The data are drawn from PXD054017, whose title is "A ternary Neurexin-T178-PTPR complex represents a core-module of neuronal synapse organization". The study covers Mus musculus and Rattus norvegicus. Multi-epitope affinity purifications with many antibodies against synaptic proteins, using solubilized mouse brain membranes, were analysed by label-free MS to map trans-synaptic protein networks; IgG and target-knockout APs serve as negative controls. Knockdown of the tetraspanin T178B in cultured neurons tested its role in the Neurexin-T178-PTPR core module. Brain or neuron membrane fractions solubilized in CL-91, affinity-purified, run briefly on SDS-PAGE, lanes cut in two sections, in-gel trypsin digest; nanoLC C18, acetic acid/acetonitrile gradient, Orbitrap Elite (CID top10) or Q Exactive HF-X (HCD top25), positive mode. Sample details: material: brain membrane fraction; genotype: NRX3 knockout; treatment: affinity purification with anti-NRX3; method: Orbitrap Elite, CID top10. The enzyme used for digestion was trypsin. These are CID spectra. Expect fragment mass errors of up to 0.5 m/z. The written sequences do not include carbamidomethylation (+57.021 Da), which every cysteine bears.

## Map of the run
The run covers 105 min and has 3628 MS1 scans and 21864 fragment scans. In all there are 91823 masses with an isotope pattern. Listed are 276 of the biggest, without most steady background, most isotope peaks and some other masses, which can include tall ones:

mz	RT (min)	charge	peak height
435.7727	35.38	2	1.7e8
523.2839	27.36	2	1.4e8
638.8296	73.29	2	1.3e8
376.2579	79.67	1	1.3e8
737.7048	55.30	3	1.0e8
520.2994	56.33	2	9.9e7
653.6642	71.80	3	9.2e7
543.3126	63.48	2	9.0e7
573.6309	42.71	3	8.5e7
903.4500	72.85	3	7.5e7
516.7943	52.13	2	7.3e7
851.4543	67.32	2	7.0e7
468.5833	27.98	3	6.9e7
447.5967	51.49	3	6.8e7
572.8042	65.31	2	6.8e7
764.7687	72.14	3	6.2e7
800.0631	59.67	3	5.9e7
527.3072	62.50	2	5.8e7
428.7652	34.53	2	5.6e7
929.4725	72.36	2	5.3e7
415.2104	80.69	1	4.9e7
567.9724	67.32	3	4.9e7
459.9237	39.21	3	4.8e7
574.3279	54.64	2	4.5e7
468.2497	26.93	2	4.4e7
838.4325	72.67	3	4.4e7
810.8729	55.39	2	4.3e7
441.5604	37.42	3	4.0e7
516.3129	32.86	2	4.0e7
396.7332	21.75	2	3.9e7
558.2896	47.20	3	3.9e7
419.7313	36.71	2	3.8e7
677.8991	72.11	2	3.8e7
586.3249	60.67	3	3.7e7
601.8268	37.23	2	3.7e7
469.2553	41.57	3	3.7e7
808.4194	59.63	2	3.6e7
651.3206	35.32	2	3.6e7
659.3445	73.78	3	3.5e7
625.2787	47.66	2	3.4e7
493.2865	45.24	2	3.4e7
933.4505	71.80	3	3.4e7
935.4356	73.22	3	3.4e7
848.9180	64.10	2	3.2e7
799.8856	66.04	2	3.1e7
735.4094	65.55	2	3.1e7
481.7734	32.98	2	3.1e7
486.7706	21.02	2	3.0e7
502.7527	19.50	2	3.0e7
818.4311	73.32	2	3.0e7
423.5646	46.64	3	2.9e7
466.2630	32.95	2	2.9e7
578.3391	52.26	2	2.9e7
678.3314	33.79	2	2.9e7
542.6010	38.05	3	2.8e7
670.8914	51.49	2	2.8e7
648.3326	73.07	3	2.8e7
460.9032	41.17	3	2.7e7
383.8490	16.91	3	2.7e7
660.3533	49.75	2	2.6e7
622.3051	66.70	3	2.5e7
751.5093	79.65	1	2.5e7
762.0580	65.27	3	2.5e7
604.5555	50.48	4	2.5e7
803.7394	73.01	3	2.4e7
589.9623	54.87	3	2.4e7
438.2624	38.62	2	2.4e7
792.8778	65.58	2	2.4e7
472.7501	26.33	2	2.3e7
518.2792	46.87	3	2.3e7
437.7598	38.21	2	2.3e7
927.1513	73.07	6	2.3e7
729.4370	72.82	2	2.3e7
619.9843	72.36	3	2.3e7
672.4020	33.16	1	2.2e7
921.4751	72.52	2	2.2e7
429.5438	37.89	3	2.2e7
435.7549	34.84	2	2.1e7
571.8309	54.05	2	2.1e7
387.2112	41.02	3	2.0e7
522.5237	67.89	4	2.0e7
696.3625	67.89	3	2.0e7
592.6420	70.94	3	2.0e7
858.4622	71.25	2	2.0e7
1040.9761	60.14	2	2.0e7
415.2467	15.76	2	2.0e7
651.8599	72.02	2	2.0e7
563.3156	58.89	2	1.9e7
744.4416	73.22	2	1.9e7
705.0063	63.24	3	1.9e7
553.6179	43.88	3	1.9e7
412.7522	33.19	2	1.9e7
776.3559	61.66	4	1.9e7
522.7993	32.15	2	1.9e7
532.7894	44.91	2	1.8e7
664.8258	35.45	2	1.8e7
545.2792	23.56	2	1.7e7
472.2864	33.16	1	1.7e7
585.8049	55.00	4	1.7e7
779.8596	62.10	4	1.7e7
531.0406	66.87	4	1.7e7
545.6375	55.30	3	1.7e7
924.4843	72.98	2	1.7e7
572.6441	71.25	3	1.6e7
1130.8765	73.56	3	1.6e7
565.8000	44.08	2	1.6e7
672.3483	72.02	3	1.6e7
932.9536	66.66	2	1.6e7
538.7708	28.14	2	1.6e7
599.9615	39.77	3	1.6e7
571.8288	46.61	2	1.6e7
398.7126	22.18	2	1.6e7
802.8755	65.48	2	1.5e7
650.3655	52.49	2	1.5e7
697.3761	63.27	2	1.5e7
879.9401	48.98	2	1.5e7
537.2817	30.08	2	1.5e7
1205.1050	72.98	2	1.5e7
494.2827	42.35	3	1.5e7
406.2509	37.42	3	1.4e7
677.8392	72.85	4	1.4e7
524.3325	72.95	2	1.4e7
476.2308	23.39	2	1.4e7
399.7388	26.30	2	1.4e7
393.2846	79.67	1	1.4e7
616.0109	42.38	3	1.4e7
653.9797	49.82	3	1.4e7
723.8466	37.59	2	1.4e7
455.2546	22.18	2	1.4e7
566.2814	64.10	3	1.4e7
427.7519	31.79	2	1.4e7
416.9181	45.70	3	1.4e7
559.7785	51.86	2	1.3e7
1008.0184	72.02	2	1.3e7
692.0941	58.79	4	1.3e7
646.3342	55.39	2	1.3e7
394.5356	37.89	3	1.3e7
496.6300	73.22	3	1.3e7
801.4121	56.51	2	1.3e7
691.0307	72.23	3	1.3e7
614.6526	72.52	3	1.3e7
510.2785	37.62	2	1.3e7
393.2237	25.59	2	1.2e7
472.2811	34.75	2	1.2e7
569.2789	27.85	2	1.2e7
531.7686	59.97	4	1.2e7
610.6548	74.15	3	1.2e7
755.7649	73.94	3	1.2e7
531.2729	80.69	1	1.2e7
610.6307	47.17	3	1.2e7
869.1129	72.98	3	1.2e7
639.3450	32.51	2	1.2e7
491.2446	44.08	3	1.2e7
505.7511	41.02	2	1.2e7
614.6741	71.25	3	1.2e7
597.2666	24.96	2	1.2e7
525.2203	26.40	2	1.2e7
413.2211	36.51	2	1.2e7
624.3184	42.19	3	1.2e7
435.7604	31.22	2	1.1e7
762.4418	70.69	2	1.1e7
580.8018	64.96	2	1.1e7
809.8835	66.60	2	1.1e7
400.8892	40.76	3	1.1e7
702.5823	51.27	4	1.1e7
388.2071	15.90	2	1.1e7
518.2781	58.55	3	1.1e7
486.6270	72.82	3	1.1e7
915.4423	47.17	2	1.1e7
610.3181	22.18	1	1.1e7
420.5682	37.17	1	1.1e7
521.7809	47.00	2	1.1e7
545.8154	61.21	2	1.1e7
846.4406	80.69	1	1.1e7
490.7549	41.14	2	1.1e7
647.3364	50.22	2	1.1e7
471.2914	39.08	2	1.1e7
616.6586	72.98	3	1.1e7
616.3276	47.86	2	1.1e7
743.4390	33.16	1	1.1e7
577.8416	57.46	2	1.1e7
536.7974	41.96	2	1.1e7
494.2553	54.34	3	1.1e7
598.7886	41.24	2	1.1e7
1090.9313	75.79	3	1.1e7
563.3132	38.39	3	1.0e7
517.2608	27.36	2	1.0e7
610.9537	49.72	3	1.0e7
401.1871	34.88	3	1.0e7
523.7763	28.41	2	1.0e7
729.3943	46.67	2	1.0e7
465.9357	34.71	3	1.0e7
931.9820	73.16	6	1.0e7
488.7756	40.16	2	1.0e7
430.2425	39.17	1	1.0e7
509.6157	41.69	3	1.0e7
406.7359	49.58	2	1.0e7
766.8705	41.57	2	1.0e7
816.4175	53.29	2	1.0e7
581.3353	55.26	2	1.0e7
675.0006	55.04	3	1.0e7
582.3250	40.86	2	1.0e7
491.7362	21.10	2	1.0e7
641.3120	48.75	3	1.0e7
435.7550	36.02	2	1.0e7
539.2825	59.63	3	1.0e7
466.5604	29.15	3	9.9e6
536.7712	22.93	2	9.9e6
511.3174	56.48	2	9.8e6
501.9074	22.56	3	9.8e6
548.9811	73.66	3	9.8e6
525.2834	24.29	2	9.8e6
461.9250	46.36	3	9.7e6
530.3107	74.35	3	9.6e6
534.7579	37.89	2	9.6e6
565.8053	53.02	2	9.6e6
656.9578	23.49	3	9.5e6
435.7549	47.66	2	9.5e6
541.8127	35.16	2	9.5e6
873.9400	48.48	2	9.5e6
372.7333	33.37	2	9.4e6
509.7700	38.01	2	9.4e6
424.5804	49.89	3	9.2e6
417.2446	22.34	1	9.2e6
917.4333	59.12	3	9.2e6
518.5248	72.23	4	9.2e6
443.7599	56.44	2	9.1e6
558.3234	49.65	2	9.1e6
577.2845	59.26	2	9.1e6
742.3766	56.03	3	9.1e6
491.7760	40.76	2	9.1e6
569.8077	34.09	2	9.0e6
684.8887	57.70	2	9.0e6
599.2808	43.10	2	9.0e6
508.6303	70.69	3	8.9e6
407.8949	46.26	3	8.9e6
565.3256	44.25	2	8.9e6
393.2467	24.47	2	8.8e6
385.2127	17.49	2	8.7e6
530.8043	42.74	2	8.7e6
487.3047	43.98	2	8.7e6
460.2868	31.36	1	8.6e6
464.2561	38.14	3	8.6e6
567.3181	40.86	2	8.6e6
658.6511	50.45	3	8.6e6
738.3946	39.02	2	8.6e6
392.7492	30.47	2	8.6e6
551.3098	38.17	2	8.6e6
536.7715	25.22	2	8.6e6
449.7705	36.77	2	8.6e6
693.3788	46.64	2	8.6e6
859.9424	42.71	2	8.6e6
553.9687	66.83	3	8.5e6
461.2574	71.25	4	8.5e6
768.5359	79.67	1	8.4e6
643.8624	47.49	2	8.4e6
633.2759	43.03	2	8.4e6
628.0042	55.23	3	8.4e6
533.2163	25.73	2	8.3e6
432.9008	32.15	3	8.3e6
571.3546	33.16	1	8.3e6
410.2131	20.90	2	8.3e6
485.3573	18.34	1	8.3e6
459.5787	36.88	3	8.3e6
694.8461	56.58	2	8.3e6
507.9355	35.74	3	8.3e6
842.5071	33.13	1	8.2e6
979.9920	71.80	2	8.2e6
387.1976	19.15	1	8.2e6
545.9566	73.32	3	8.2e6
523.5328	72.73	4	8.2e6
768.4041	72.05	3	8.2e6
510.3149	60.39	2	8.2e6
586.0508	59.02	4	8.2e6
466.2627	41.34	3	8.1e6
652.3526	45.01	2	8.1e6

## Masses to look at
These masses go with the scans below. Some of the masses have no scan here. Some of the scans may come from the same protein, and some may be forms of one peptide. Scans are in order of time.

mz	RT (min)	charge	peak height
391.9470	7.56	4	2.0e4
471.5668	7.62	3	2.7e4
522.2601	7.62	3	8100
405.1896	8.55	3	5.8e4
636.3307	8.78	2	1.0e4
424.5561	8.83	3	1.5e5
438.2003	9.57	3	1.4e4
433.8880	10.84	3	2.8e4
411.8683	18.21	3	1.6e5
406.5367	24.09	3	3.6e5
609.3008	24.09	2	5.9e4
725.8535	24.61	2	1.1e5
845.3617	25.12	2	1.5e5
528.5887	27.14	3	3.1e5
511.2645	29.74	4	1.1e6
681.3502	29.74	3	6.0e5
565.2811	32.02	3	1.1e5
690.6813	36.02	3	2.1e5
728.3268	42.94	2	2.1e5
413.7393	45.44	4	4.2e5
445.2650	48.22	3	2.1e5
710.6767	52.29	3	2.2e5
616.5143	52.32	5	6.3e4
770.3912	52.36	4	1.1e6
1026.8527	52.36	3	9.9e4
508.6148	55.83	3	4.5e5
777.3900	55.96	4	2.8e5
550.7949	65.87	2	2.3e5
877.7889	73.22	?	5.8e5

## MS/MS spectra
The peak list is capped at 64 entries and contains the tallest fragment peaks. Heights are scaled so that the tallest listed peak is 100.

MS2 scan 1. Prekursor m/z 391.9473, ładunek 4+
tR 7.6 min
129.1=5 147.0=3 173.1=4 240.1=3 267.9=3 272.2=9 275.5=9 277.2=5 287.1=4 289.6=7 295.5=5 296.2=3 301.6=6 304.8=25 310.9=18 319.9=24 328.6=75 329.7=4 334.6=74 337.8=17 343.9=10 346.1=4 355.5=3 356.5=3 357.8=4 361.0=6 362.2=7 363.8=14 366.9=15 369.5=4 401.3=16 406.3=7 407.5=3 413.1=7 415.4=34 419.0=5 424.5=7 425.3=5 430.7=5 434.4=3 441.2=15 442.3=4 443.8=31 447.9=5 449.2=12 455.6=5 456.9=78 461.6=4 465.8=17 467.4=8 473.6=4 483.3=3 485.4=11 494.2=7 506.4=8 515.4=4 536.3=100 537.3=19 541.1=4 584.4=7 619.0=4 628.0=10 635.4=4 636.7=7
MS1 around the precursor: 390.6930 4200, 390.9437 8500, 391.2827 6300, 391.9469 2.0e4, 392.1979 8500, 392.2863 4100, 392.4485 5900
Interpretation: FRHHGGHTVSSSQK 0.99
Protein: Protein bassoon (Bsn, O88737, Mus musculus)
Fragment annotation:
mz,ion
536.3,y_5
456.9,b_8-H2O^2+ or y_9-H2O^2+
415.4,b_7^2+
537.3,y_5 isotope
310.9,y_9^3+ or b_8^3+
465.8,y_9^2+ or b_8^2+
441.2,b_3
449.2,y_4
485.4,y_10-H2O^2+
362.2,y_3
442.3,b_3 isotope
147.0,y_1

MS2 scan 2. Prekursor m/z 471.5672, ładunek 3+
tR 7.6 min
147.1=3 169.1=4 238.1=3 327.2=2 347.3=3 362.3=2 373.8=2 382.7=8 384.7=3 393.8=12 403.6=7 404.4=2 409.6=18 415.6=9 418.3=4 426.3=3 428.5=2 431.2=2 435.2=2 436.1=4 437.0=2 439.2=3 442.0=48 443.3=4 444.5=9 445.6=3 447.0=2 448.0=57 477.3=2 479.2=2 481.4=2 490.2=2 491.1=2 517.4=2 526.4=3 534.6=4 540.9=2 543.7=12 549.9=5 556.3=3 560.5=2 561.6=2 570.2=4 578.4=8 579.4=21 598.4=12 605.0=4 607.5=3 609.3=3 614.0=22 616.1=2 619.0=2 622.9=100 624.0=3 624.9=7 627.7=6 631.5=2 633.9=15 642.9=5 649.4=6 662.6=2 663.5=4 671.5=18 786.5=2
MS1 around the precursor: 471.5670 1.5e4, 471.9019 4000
Interpretation: APSAYHHASESKK 0.99
Protein: Protein bassoon (Bsn, O88737, Mus musculus)
Fragment annotation:
mz,ion
622.9,y_11^2+
448.0,y_12^3+
442.0,y_12-H2O^3+
614.0,y_11-H2O^2+
579.4,y_10^2+
671.5,y_12^2+
633.9,b_12^2+
393.8,y_7^2+
543.7,y_9^2+
415.6,y_11^3+
578.4,y_5
382.7,b_7^2+
649.4,y_6
169.1,b_2
418.3,b_8^2+
526.4,b_10^2+
147.1,y_1
362.3,y_3

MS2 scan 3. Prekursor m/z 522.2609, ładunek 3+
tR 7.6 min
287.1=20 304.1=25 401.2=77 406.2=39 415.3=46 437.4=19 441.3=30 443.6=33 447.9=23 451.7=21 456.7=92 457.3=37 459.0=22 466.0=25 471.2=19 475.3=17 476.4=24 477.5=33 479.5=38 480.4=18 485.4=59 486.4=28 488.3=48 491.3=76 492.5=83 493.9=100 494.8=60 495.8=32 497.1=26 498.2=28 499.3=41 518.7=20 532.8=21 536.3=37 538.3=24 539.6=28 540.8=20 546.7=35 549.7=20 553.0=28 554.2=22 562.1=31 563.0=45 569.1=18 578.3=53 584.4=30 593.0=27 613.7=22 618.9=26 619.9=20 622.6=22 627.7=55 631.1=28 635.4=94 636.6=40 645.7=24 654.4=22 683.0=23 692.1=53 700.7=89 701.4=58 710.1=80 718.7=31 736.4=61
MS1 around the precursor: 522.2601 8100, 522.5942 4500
The same neutral mass as scan 1, at another charge and at about the same time. The peaks in common include that scan's b_3, b_7^2+ and y_5.
Interpretation: FRHHGGHTVSSSQK 0.99
Protein: Protein bassoon (Bsn, O88737, Mus musculus)
Fragment annotation:
mz,ion
635.4,y_6 or b_5
710.1,b_13^2+
736.4,y_7
578.3,b_4
415.3,b_7^2+
563.0,y_11^2+
536.3,y_5
441.3,b_3
466.0,y_9^2+ or b_8^2+
304.1,b_2
437.4,y_8^2+

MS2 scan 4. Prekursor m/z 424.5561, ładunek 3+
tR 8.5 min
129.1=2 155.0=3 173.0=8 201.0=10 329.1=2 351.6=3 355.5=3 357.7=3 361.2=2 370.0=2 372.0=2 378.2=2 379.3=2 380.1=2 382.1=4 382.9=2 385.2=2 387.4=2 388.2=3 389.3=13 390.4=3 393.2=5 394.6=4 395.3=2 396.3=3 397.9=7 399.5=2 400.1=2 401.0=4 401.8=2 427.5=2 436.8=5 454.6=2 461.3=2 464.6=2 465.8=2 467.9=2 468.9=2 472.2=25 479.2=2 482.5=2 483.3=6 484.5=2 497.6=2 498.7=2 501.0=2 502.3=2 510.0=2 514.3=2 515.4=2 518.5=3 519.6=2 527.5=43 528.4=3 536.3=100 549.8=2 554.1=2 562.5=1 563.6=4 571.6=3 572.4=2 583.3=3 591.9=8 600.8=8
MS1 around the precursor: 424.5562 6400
Interpretation: AEQASSSKPPAAK 0.99
Protein: Protein bassoon (Bsn, O88737, Mus musculus)
Fragment annotation:
mz,ion
536.3,y_11^2+
527.5,b_11^2+ or y_11-H2O^2+
472.2,y_10^2+
201.0,b_2
591.9,y_12-H2O^2+
600.8,y_12^2+
436.8,y_9^2+
393.2,y_8^2+
329.1,b_3
400.1,b_4

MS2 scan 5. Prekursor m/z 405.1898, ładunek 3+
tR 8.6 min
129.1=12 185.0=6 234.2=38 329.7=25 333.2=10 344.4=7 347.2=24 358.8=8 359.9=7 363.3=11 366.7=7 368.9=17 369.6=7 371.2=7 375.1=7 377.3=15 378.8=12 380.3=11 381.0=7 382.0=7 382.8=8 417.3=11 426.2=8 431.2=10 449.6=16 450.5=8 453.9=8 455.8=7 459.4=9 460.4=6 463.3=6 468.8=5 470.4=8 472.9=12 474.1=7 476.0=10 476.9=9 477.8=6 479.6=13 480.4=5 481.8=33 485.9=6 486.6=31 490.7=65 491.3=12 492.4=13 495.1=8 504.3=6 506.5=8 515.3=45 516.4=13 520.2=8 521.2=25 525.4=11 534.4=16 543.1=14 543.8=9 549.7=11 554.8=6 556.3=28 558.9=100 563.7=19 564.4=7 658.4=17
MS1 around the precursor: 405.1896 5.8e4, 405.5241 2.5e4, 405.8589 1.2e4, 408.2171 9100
Interpretation: PSAYHHASESK 0.99
Protein: Protein bassoon (Bsn, O88737, Mus musculus)
Fragment annotation:
mz,ion
558.9,y_10^2+
490.7,b_9^2+
515.3,y_9^2+
234.2,y_2
481.8,b_9-H2O^2+
556.3,b_5
521.2,y_5
329.7,y_6^2+
347.2,b_6^2+
658.4,y_6
534.4,b_10^2+
479.6,y_8^2+
363.3,y_3
382.8,b_7^2+
426.2,b_8^2+
185.0,b_2

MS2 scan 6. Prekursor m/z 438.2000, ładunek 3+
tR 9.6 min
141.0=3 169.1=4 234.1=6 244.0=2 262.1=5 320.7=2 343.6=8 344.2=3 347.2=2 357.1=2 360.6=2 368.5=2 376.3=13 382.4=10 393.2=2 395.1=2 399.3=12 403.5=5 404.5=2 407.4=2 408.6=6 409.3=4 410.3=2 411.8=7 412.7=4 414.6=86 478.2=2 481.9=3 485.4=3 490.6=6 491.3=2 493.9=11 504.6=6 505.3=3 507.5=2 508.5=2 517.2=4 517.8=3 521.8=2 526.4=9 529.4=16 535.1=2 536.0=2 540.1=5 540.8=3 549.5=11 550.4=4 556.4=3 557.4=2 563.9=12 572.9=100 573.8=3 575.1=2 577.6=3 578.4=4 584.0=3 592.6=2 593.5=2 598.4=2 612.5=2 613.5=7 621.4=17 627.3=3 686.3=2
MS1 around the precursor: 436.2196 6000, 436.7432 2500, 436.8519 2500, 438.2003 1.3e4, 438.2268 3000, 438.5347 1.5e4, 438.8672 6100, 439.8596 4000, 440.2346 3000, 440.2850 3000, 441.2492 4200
Against scan 2, this peptide measures about 100.10 Da lighter. Recurring here: that scan's b_2 and b_10^2+. Shifted by that mass, divided by the ion's charge: scan 2's y_5 to 478.2 (y_4 here), y_6 to 549.5 (y_5 here), y_7^2+ to 343.6 (y_6^2+ here), y_9^2+ to 493.9 (y_8^2+ here), y_10^2+ to 529.4 (y_9^2+ here).
Interpretation: APSAYHHASES[Formyl]K 0.60 / APSAYHHAS[Formyl]ESK 0.25
The site of the modification is ambiguous.
Protein: Protein bassoon (Bsn, O88737, Mus musculus)
Fragment annotation, assuming the first:
mz,ion
572.9,y_10^2+
414.6,y_11^3+
621.4,y_11^2+
529.4,y_9^2+
563.9,y_10-H2O^2+
493.9,y_8^2+
549.5,y_5
382.4,y_10^3+
526.4,b_10^2+
343.6,y_6^2+
169.1,b_2
550.4,y_5 isotope
627.3,b_6
686.3,y_6
478.2,y_4

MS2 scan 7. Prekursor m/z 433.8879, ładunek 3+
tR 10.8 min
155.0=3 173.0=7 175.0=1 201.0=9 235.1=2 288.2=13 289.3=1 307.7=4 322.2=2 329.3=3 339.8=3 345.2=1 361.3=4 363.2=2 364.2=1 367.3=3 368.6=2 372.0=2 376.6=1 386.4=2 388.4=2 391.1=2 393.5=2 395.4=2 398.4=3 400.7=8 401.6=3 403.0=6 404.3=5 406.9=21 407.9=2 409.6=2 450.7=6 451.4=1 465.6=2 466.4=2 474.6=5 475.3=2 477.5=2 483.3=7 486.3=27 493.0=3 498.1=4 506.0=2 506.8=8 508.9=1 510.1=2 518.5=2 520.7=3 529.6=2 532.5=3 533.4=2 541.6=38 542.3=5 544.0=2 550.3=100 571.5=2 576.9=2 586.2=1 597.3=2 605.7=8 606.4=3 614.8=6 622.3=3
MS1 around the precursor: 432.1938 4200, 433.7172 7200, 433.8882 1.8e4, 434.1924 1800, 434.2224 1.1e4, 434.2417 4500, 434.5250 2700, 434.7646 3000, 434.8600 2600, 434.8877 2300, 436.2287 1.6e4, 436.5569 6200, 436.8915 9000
Interpretation: AEQASSS[Formyl]KPPAAK 0.35 / AEQAS[Formyl]SSKPPAAK 0.25 / AEQASS[Formyl]SKPPAAK 0.25
The site of the modification is ambiguous.
Protein: Protein bassoon (Bsn, O88737, Mus musculus)
Fragment annotation, assuming the first:
mz,ion
550.3,y_11^2+
541.6,b_11^2+
486.3,y_10^2+
406.9,y_8^2+
201.0,b_2
173.0,a_2
483.3,y_5
614.8,y_12^2+
450.7,y_9^2+

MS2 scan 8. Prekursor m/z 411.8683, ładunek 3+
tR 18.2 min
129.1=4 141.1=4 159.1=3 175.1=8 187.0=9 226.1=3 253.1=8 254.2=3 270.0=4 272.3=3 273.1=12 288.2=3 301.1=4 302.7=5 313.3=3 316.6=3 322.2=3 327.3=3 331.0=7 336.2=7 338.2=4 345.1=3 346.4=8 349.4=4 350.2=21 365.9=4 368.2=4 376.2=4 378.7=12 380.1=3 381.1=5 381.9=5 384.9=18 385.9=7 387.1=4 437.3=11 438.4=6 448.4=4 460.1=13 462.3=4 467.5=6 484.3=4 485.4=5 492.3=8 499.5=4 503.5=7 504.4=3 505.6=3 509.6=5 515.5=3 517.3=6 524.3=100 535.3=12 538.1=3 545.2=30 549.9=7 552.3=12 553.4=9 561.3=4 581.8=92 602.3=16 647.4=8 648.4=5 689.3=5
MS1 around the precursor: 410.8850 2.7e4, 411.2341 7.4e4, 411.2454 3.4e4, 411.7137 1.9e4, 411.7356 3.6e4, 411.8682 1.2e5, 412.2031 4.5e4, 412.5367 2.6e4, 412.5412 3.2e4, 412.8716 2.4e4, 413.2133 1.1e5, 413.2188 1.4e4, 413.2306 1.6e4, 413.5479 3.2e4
Interpretation: ADKYGPGPM[Oxidation]GPK 0.99
Protein: Protein bassoon (Bsn, O88737, Mus musculus)
Fragment annotation:
mz,ion
524.3,y_10^2+
581.8,y_11^2+
545.2,y_5
350.2,y_7^2+
384.9,b_8-H2O^2+
602.3,y_6
460.1,y_9^2+ or b_4-H2O
273.1,y_5^2+
535.3,b_5
378.7,y_8^2+
187.0,b_2
689.3,b_7
159.1,a_2

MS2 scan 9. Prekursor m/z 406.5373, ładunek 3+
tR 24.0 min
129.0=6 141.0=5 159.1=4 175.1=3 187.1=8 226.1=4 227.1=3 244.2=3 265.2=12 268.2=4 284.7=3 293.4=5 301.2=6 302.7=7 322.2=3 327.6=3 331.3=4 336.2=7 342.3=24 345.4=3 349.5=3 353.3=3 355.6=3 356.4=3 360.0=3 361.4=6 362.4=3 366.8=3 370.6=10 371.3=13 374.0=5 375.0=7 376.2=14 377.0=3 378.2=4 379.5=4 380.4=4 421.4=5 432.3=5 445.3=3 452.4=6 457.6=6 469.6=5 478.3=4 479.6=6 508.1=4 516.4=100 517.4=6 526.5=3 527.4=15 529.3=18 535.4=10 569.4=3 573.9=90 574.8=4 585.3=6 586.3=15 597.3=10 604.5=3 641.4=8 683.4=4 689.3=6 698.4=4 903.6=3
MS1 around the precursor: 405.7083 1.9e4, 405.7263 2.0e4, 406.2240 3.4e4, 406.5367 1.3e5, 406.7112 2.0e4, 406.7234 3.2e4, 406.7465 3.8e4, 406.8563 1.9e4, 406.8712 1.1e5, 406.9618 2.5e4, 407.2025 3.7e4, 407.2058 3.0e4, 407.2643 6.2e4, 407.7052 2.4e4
Relative to scan 8, the neutral mass is about 15.99 Da lighter. The peaks in common include scan 8's b_2, b_5 and b_7. Moved by the same mass, divided by the ion's charge: scan 8's y_5 to 529.3, y_5^2+ to 265.2, y_6 to 586.3, y_7^2+ to 342.3, y_8^2+ to 370.6.
Interpretation: ADKYGPGPMGPK 0.99
Protein: Protein bassoon (Bsn, O88737, Mus musculus)
Fragment annotation:
mz,ion
516.4,y_10^2+
573.9,y_11^2+
342.3,y_7^2+
529.3,y_5
586.3,y_6
527.4,b_11-H2O^2+
265.2,y_5^2+
370.6,y_8^2+
535.4,b_5
187.1,b_2
301.2,y_3
689.3,b_7
452.4,y_9^2+
432.3,y_4
478.3,b_4
683.4,y_7
159.1,a_2
244.2,y_2
903.6,y_9

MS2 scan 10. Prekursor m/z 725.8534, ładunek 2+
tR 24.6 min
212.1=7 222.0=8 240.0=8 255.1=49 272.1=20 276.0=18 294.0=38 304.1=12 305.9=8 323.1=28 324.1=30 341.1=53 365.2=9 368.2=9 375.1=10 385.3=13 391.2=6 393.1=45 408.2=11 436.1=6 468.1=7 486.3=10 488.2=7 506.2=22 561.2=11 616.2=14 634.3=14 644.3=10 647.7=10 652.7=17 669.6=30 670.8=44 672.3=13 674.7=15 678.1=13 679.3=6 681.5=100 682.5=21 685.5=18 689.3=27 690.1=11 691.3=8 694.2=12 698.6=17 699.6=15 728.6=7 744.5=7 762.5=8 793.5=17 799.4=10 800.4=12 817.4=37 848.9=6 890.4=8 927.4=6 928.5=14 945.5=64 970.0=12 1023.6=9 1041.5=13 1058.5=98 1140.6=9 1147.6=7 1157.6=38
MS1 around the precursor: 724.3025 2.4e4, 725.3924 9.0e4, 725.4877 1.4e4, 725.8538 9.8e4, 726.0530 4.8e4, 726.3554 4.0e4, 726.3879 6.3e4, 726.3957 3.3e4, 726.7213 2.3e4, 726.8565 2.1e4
Interpretation: [Formyl]-QHVLQQQQEER 0.90
Protein: Protein bassoon (Bsn, O88737, Mus musculus)
Fragment annotation:
mz,ion
1058.5,y_8
945.5,y_7
393.1,b_3
1157.6,y_9
294.0,b_2
817.4,y_6
689.3,y_5
506.2,b_4
276.0,b_2-H2O
634.3,b_5
672.3,y_5-NH3
1041.5,y_8-NH3
800.4,y_6-NH3
304.1,y_2
561.2,y_4
690.1,y_5 isotope
647.7,y_10^2+
375.1,b_3-H2O
1140.6,y_9-NH3
365.2,a_3
890.4,b_7
762.5,b_6
1147.6,b_9
744.5,b_6-H2O
488.2,b_4-H2O
927.4,y_7-H2O

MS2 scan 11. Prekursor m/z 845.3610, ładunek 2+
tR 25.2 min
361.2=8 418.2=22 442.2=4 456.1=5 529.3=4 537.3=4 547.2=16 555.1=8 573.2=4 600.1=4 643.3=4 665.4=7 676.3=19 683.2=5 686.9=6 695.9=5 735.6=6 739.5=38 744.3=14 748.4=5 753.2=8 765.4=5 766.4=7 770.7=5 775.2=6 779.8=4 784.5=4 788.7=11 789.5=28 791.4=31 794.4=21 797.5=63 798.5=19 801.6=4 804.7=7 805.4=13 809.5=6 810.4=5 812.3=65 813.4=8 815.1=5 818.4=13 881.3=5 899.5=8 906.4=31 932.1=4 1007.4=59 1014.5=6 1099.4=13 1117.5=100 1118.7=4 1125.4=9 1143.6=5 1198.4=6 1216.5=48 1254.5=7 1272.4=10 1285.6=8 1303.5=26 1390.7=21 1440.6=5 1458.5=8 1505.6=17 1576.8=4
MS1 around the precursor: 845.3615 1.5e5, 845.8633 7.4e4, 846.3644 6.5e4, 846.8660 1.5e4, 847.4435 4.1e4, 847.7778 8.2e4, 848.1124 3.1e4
Interpretation: no reliable match

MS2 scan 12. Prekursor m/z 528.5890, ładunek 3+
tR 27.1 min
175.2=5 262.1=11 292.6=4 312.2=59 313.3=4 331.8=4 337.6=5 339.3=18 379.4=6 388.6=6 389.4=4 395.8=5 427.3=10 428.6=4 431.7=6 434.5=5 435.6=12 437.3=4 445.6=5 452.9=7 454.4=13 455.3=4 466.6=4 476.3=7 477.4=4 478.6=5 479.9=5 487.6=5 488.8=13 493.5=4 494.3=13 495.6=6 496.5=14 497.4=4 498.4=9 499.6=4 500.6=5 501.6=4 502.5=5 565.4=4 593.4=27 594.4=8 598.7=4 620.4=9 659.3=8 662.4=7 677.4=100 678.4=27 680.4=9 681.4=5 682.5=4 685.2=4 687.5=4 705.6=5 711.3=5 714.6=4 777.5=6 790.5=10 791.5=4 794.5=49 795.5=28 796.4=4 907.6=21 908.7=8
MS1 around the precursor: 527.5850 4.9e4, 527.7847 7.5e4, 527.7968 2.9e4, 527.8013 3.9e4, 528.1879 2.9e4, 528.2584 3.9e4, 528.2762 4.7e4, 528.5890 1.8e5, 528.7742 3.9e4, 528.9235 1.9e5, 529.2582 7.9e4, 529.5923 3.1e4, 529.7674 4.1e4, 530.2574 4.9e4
Interpretation: RYSSVSNIYSDHR 0.99
Protein: Protein bassoon (Bsn, O88737, Mus musculus)
Fragment annotation:
mz,ion
677.4,y_5
312.2,y_2
794.5,b_7
795.5,b_7 isotope
678.4,y_5 isotope
593.4,b_5
907.6,b_8
339.3,y_5^2+
496.5,y_8^2+
494.3,b_4
454.4,b_8^2+
427.3,y_3
790.5,y_6
680.4,b_6
908.7,b_8 isotope
659.3,y_5-H2O
594.4,b_5 isotope
476.3,b_4-H2O
452.9,y_7^2+
662.4,b_6-H2O
681.4,b_6 isotope
175.2,y_1
395.8,y_6^2+
791.5,y_6 isotope

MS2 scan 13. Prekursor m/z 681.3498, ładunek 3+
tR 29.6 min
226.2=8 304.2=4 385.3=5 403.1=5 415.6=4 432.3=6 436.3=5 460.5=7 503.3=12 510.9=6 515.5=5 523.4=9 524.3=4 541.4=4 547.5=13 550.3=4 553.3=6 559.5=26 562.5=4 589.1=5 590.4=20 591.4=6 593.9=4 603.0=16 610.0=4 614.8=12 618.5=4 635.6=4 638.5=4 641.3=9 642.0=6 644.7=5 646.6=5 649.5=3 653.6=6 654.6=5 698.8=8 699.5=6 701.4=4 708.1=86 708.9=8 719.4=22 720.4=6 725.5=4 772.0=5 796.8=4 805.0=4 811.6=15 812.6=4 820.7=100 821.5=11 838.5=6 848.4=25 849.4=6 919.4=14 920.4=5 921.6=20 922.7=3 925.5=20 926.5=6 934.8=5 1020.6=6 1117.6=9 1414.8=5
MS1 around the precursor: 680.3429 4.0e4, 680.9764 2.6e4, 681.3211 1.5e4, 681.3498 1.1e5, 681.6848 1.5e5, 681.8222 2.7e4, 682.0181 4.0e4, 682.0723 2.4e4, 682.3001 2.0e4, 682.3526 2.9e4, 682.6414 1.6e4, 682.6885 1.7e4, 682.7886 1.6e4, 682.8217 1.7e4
Interpretation: SLSDPKPLSPTAEESAKER 0.99
Protein: Protein bassoon (Bsn, O88737, Mus musculus)
Fragment annotation:
mz,ion
820.7,y_15^2+
708.1,y_13^2+
559.5,y_10^2+
848.4,y_7
719.4,y_6
921.6,y_17^2+
590.4,y_5
925.5,b_9
603.0,y_11^2+
811.6,y_15-H2O^2+
919.4,y_8
547.5,y_15^3+
503.3,y_4
614.8,y_17^3+
1117.6,y_10
553.3,b_11-H2O^2+
432.3,y_3
720.4,y_6 isotope
510.9,y_9^2+
849.4,y_7 isotope
838.5,b_8
1020.6,y_9
926.5,b_9 isotope
591.4,y_5 isotope
772.0,y_14^2+
403.1,b_4
1414.8,y_13
920.4,y_8 isotope
385.3,b_4-H2O
725.5,b_7
550.3,y_10-H2O^2+
701.4,y_6-H2O
562.5,b_11^2+
304.2,y_2

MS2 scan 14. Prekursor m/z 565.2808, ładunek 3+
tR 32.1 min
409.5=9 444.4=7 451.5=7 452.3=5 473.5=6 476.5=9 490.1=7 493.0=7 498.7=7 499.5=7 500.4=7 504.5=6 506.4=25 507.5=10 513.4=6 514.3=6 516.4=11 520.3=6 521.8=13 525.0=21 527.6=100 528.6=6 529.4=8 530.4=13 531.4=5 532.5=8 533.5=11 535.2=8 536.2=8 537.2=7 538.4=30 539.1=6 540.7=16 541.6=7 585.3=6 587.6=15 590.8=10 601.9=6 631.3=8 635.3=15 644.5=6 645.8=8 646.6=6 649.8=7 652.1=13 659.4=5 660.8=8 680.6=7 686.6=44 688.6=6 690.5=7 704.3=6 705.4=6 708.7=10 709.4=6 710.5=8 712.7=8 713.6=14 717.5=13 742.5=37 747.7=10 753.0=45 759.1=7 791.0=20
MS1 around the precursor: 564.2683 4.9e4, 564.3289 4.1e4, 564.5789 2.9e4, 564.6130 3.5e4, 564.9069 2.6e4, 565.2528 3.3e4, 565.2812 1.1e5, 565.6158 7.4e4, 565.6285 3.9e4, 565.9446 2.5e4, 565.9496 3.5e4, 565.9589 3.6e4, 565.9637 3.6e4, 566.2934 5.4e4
Interpretation: LPGQEGVHIQPM[Oxidation]SER 0.99
Protein: Prickle-like protein 2 (Prickle2, Q80Y24, Mus musculus)
Fragment annotation:
mz,ion
527.6,y_14^3+
742.5,y_13^2+
538.4,y_4
791.0,y_14^2+
635.3,y_5
530.4,b_10^2+

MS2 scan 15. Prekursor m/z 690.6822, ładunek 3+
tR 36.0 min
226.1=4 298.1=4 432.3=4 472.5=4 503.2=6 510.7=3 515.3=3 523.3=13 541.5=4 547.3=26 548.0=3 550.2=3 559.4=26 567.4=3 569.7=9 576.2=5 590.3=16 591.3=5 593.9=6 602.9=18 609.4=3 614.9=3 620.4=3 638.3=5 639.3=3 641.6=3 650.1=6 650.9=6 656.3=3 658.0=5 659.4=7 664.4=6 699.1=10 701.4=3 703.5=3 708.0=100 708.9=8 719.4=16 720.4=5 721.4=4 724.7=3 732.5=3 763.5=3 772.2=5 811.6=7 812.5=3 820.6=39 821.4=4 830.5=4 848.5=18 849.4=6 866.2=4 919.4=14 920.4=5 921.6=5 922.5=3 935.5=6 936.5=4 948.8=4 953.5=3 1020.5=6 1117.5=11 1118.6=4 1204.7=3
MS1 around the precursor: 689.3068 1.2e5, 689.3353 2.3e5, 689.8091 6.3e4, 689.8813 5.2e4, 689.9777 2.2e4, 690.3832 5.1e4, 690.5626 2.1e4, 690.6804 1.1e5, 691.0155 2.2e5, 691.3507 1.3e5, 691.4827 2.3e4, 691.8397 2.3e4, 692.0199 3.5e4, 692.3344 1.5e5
Compared with scan 13, the neutral mass is about 28.00 Da heavier. Recurring here: scan 13's y_8, y_9, y_9^2+, y_10, y_10^2+, y_13^2+, y_15^2+ and y_15^3+. Shifted by that mass: scan 13's b_9 to 953.5.
Interpretation: [Formyl]-SLSDPKPLSPTAEESAKER 0.75 / S[Formyl]LSDPKPLSPTAEESAKER 0.10
The site of the modification is ambiguous.
Protein: Protein bassoon (Bsn, O88737, Mus musculus)
Fragment annotation, assuming the first:
mz,ion
708.0,y_13^2+
820.6,y_15^2+
547.3,y_15^3+
559.4,y_10^2+
602.9,y_11^2+ or b_12-H2O^2+
848.5,y_7 or b_8-H2O
590.3,y_5
719.4,y_6
919.4,y_8
1117.5,y_10
699.1,y_13-H2O^2+
659.4,y_12^2+
503.2,y_4
1020.5,y_9
935.5,b_9-H2O
591.3,y_5 isotope
920.4,y_8 isotope
720.4,y_6 isotope
638.3,b_6-H2O
298.1,b_3-H2O
1118.6,y_10 isotope
432.3,y_3
830.5,y_7-H2O
953.5,b_9
510.7,y_9^2+
701.4,y_6-H2O
656.3,b_6

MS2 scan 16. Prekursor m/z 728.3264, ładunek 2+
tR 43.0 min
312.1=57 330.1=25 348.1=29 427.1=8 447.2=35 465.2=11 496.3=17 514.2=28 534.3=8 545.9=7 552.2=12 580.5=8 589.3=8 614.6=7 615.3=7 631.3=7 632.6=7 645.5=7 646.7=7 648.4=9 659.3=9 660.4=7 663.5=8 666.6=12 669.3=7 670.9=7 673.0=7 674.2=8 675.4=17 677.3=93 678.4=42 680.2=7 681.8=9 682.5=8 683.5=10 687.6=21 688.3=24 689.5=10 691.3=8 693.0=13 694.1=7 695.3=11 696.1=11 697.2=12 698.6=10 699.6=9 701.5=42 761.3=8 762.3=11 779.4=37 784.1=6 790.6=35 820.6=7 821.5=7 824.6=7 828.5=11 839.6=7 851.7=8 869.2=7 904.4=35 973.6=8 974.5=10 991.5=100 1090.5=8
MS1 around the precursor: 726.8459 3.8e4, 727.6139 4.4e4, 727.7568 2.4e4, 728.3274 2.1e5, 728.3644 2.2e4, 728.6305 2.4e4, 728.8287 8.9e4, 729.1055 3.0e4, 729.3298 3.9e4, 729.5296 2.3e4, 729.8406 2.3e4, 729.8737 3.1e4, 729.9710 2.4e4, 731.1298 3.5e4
Interpretation: [Formyl]-YSSVSNIYSDHR 0.40 / YS[Formyl]SVSNIYSDHR 0.40
The site of the modification is ambiguous.
Protein: Protein bassoon (Bsn, O88737, Mus musculus)
Fragment annotation, assuming the first:
mz,ion
991.5,y_8
677.3,y_5
312.1,y_2
678.4,y_5 isotope
779.4,b_7
790.6,y_6
904.4,y_7
447.2,b_4-H2O
348.1,b_3-H2O
514.2,y_4
496.3,y_4-H2O or y_8^2+
552.2,b_5
465.2,b_4
762.3,b_7-NH3
659.3,y_5-H2O
648.4,b_6-H2O
589.3,y_10^2+
427.1,y_3
534.3,b_5-H2O
1090.5,y_9
545.9,y_9^2+

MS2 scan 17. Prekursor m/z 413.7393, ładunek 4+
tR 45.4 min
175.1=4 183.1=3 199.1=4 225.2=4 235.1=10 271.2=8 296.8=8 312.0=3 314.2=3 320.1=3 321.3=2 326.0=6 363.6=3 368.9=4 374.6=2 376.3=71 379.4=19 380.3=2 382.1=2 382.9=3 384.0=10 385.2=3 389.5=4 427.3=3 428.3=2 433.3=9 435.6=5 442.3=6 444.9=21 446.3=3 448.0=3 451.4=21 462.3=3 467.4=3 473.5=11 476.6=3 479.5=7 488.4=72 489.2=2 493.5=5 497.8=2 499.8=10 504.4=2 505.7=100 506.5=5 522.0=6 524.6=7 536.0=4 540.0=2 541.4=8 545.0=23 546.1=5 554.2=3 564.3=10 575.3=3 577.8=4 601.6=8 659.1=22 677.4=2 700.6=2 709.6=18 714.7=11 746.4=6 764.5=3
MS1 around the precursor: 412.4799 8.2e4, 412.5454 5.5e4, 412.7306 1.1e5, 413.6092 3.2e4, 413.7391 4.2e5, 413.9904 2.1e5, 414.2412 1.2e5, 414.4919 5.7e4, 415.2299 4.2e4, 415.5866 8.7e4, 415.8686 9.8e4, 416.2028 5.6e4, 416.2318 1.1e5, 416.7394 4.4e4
Interpretation: HPTDLLSHPLPLRR 0.99
Protein: Protein bassoon (Bsn, O88737, Mus musculus)
Fragment annotation:
mz,ion
505.7,y_13^3+
488.4,y_8^2+
376.3,y_6^2+
545.0,y_9^2+
659.1,y_11^2+
451.4,b_8^2+ or b_4
444.9,y_7^2+
709.6,y_12^2+
473.5,y_12^3+
499.8,b_9^2+
564.3,b_5
235.1,b_2
433.3,b_4-H2O
271.2,y_4^2+
601.6,y_10^2+
541.4,y_4
175.1,y_1
764.5,b_7
677.4,b_6

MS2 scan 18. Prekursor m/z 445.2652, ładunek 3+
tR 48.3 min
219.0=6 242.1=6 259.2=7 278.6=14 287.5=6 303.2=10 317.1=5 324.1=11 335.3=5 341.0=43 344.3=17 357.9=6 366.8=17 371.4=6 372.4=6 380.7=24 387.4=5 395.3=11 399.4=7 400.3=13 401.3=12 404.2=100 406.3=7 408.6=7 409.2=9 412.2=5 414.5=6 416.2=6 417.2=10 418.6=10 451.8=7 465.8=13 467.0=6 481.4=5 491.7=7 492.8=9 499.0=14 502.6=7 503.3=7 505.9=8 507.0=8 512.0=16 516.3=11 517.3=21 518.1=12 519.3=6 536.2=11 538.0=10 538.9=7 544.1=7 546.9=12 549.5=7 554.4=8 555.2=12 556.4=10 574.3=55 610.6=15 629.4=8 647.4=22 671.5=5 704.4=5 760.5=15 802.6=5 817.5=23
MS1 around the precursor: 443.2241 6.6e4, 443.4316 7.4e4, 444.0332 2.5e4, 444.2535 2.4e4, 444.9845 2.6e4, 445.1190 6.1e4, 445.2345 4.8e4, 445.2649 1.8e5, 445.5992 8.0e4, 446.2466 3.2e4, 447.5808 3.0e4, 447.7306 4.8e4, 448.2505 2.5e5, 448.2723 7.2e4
Interpretation: LKYLELGITQR 0.99
Protein: Protein bassoon (Bsn, O88737, Mus musculus)
Fragment annotation:
mz,ion
404.2,y_3
574.3,y_5
380.7,b_6^2+
817.5,b_7
647.4,b_5
517.3,y_4
344.3,y_6^2+
760.5,b_6
465.8,b_8^2+ or y_8^2+
546.9,y_9^2+
324.1,b_5^2+
516.3,b_9^2+
303.2,y_2
242.1,b_2

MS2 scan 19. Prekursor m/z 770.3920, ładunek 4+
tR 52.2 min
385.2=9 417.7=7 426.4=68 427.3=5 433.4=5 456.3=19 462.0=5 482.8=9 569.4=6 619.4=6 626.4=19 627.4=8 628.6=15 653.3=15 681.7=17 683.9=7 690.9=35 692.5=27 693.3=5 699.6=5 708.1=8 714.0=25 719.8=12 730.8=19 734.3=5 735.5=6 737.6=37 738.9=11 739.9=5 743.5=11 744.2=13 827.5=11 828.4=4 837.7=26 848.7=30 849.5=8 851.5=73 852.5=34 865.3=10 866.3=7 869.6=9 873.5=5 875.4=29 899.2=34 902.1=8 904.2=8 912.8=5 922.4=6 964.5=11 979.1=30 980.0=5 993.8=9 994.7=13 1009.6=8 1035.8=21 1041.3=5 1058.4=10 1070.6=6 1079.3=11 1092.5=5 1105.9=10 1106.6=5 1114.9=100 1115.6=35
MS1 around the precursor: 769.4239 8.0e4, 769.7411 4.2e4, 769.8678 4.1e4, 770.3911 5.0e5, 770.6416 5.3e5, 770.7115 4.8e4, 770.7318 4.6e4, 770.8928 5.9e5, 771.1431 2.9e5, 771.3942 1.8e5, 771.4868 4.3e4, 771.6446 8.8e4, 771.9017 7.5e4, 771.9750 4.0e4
Interpretation: HGSGSGGPDLVQYQPQHGPGLSAPQGLAPLR 0.99
Protein: Protein bassoon (Bsn, O88737, Mus musculus)
Fragment annotation:
mz,ion
1114.9,b_23^2+
851.5,y_8
426.4,b_5 or y_8^2+
690.9,b_21^3+
899.2,b_28^3+
852.5,y_8 isotope
979.1,b_20^2+
848.7,y_17^2+
875.4,b_27^3+
692.5,b_14^2+
837.7,b_26^3+
1035.8,b_21^2+
456.3,y_4
626.4,y_6
743.5,b_23^3+
738.9,y_21^3+
1079.3,b_22^2+
964.5,b_11
1058.4,y_20^2+
865.3,b_10
385.2,y_3
482.8,b_11^2+
627.4,y_6 isotope
1009.6,y_10
902.1,b_18^2+
866.3,b_10 isotope
922.4,y_9
569.4,y_5
734.3,b_9-H2O
462.0,y_9^2+
433.4,b_10^2+
1092.5,b_12
873.5,b_17^2+

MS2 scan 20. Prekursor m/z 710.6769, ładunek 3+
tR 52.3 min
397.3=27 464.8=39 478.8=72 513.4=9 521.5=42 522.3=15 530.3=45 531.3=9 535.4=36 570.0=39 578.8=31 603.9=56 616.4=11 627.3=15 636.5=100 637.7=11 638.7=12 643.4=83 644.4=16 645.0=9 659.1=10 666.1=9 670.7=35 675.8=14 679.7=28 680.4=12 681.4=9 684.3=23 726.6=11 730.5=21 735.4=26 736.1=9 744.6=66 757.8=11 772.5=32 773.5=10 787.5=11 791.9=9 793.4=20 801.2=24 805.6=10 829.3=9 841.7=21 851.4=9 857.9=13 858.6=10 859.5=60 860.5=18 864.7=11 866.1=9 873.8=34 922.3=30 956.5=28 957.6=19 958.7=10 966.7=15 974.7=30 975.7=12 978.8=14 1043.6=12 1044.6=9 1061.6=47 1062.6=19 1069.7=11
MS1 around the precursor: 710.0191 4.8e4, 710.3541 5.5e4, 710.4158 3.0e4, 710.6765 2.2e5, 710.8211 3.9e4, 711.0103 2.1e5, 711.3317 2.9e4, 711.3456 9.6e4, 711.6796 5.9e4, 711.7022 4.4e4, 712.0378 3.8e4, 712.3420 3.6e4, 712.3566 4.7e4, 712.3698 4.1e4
Interpretation: [Formyl]-GLGEHRDYLSDSELNQLR 0.85
Protein: Protein bassoon (Bsn, O88737, Mus musculus)
Fragment annotation:
mz,ion
636.5,b_11^2+
643.4,y_5
478.8,b_8^2+
744.6,b_13^2+
859.5,y_7
1061.6,y_9
530.3,y_4
570.0,b_10-H2O^2+
535.4,b_9^2+
873.8,y_14^2+
772.5,y_6
578.8,b_10^2+
974.7,y_8
922.3,b_16^2+
956.5,b_8
397.3,b_7^2+
801.2,b_14^2+
793.4,b_7
1062.6,y_9 isotope
957.6,b_8 isotope
860.5,y_7 isotope
644.4,y_5 isotope
966.7,y_16^2+
978.8,b_17^2+
857.9,b_15^2+
975.7,y_8 isotope
773.5,y_6 isotope

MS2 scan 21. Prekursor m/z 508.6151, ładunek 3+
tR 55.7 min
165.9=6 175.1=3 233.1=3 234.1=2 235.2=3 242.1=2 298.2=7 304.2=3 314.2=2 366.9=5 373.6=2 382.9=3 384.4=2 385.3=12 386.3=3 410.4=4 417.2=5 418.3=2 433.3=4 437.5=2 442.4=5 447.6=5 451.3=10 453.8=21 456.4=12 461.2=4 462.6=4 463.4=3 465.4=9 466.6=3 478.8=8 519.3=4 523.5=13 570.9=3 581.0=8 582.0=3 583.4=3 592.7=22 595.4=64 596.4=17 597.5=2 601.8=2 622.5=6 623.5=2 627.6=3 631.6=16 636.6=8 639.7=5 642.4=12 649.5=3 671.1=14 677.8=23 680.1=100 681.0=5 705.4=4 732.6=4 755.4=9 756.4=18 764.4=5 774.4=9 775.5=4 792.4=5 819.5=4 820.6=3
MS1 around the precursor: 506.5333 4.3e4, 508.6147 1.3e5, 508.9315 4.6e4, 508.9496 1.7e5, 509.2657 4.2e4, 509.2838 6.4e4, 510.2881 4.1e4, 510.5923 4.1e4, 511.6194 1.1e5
Interpretation: [Formyl]-HPTDLLSHPLPLR 0.85
Protein: Protein bassoon (Bsn, O88737, Mus musculus)
Fragment annotation:
mz,ion
680.1,y_12^2+
595.4,y_5
453.8,y_12^3+
596.4,y_5 isotope
631.6,y_11^2+
671.1,y_12-H2O^2+
523.5,y_9^2+
456.4,b_8-H2O^2+
385.3,y_3
774.4,b_7-H2O
465.4,b_8^2+
581.0,y_10^2+
165.9,b_1
366.9,y_6^2+
792.4,b_7
732.6,y_6
775.5,b_7-H2O isotope
819.5,y_7
410.4,y_7^2+
705.4,b_6
461.2,b_4-H2O
235.2,a_2
175.1,y_1
386.3,y_3 isotope
820.6,y_7 isotope

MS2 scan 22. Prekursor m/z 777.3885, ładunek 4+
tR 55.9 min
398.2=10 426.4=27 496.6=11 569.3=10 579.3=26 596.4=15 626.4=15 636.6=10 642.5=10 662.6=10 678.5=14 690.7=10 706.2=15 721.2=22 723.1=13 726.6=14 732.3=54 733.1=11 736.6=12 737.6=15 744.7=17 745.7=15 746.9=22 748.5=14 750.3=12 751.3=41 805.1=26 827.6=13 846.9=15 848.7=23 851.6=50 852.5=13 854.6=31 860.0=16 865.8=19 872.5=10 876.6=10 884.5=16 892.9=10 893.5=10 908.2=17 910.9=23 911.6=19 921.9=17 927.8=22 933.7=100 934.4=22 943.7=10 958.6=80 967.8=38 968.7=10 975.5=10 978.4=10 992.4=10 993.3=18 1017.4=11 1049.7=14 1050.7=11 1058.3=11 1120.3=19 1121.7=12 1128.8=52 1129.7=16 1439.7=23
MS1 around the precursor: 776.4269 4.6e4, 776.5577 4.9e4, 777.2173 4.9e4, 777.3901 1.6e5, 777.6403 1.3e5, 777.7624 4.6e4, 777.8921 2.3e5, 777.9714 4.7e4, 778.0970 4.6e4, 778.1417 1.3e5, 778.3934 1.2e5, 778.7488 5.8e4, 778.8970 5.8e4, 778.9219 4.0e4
Interpretation: [Formyl]-HGSGSGGPDLVQYQPQHGPGLSAPQGLAPLR 0.20 / HGS[Formyl]GSGGPDLVQYQPQHGPGLSAPQGLAPLR 0.10 / HGSGS[Formyl]GGPDLVQYQPQHGPGLSAPQGLAPLR 0.10
The site of the modification is ambiguous.
Protein: Protein bassoon (Bsn, O88737, Mus musculus), if the peptide is right
Fragment annotation, assuming the first:
mz,ion
1128.8,b_23^2+
851.6,y_8
848.7,y_17^2+
993.3,b_20^2+
626.4,y_6
852.5,y_8 isotope
1058.3,y_20^2+
992.4,b_11
642.5,b_13^2+
893.5,b_10
978.4,b_30^3+
569.3,y_5

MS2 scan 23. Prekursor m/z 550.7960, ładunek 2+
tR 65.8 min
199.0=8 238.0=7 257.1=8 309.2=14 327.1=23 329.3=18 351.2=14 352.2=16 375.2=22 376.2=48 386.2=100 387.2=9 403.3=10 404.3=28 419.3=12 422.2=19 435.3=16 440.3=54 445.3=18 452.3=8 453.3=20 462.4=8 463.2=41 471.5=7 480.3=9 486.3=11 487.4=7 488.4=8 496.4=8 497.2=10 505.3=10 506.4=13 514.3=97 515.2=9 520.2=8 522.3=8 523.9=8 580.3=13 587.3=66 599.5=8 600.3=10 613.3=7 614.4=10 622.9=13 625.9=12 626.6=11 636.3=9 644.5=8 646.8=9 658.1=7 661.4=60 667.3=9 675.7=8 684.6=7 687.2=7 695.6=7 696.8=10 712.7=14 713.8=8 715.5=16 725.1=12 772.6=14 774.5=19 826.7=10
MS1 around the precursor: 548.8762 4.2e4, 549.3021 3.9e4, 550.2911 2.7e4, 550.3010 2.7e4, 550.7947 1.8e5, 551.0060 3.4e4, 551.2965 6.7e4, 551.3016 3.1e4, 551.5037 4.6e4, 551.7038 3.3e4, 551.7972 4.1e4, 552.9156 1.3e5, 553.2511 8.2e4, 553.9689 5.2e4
Interpretation: [Formyl]-LGQLFQGPGR 0.45 / [Formyl]-IGQLFQGPGR 0.45
Leucine and isoleucine cannot be told apart here.
Protein: Protein bassoon (Bsn, O88737, Mus musculus)
Fragment annotation, assuming the first:
mz,ion
386.2,y_4
514.3,y_5
587.3,b_5
661.4,y_6
440.3,b_4
327.1,b_3
422.2,b_4-H2O
774.5,y_7
329.3,y_3
715.5,b_6
772.6,b_7
309.2,b_3-H2O
497.2,y_5-NH3
387.2,y_4 isotope
480.3,y_9^2+
515.2,y_5 isotope
199.0,b_2

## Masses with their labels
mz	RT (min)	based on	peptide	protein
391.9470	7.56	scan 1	FRHHGGHTVSSSQK	Bsn
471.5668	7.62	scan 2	APSAYHHASESKK	Bsn
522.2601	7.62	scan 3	FRHHGGHTVSSSQK	Bsn
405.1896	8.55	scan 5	PSAYHHASESK	Bsn
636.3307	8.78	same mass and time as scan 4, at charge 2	AEQASSSKPPAAK	Bsn
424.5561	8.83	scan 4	AEQASSSKPPAAK	Bsn
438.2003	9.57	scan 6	APSAYHHASES[Formyl]K (site uncertain)	Bsn
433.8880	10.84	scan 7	AEQASSS[Formyl]KPPAAK (site uncertain)	Bsn
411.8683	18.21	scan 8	ADKYGPGPM[Oxidation]GPK	Bsn
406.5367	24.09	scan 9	ADKYGPGPMGPK	Bsn
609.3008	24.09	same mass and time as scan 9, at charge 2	ADKYGPGPMGPK	Bsn
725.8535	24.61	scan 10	[Formyl]-QHVLQQQQEER	Bsn
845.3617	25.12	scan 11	not assigned	-
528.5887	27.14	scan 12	RYSSVSNIYSDHR	Bsn
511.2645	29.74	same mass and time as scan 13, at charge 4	SLSDPKPLSPTAEESAKER	Bsn
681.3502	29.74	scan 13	SLSDPKPLSPTAEESAKER	Bsn
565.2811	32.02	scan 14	LPGQEGVHIQPM[Oxidation]SER	Prickle2
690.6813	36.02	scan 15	[Formyl]-SLSDPKPLSPTAEESAKER (site uncertain)	Bsn
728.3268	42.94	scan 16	[Formyl]-YSSVSNIYSDHR (site uncertain)	Bsn
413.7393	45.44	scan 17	HPTDLLSHPLPLRR	Bsn
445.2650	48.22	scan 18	LKYLELGITQR	Bsn
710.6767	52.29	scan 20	[Formyl]-GLGEHRDYLSDSELNQLR	Bsn
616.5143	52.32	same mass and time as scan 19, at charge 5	HGSGSGGPDLVQYQPQHGPGLSAPQGLAPLR	Bsn
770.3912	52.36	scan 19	HGSGSGGPDLVQYQPQHGPGLSAPQGLAPLR	Bsn
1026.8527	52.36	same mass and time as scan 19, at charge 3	HGSGSGGPDLVQYQPQHGPGLSAPQGLAPLR	Bsn
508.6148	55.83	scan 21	[Formyl]-HPTDLLSHPLPLR	Bsn
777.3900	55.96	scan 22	[Formyl]-HGSGSGGPDLVQYQPQHGPGLSAPQGLAPLR (only a guess)	Bsn, if the peptide is right
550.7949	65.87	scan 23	[Formyl]-LGQLFQGPGR (I or L uncertain)	Bsn
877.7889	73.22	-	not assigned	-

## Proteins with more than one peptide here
- Scans 1, 2, 3, 4, 5, 6, 7, 8, 9, 10, 12, 13, 15, 16, 17, 18, 19, 20, 21 and 23: 16 peptides of Protein bassoon (Bsn, O88737, Mus musculus). These scans cover residues 2006-2015, 2052-2077, 2120-2150, 2432-2442, 2858-2876, 2985-2995, 3013-3030, 3340-3351, 3604-3617, 3720-3732 and 3854-3866 of its 3942 residues. Scan 22 may belong here too.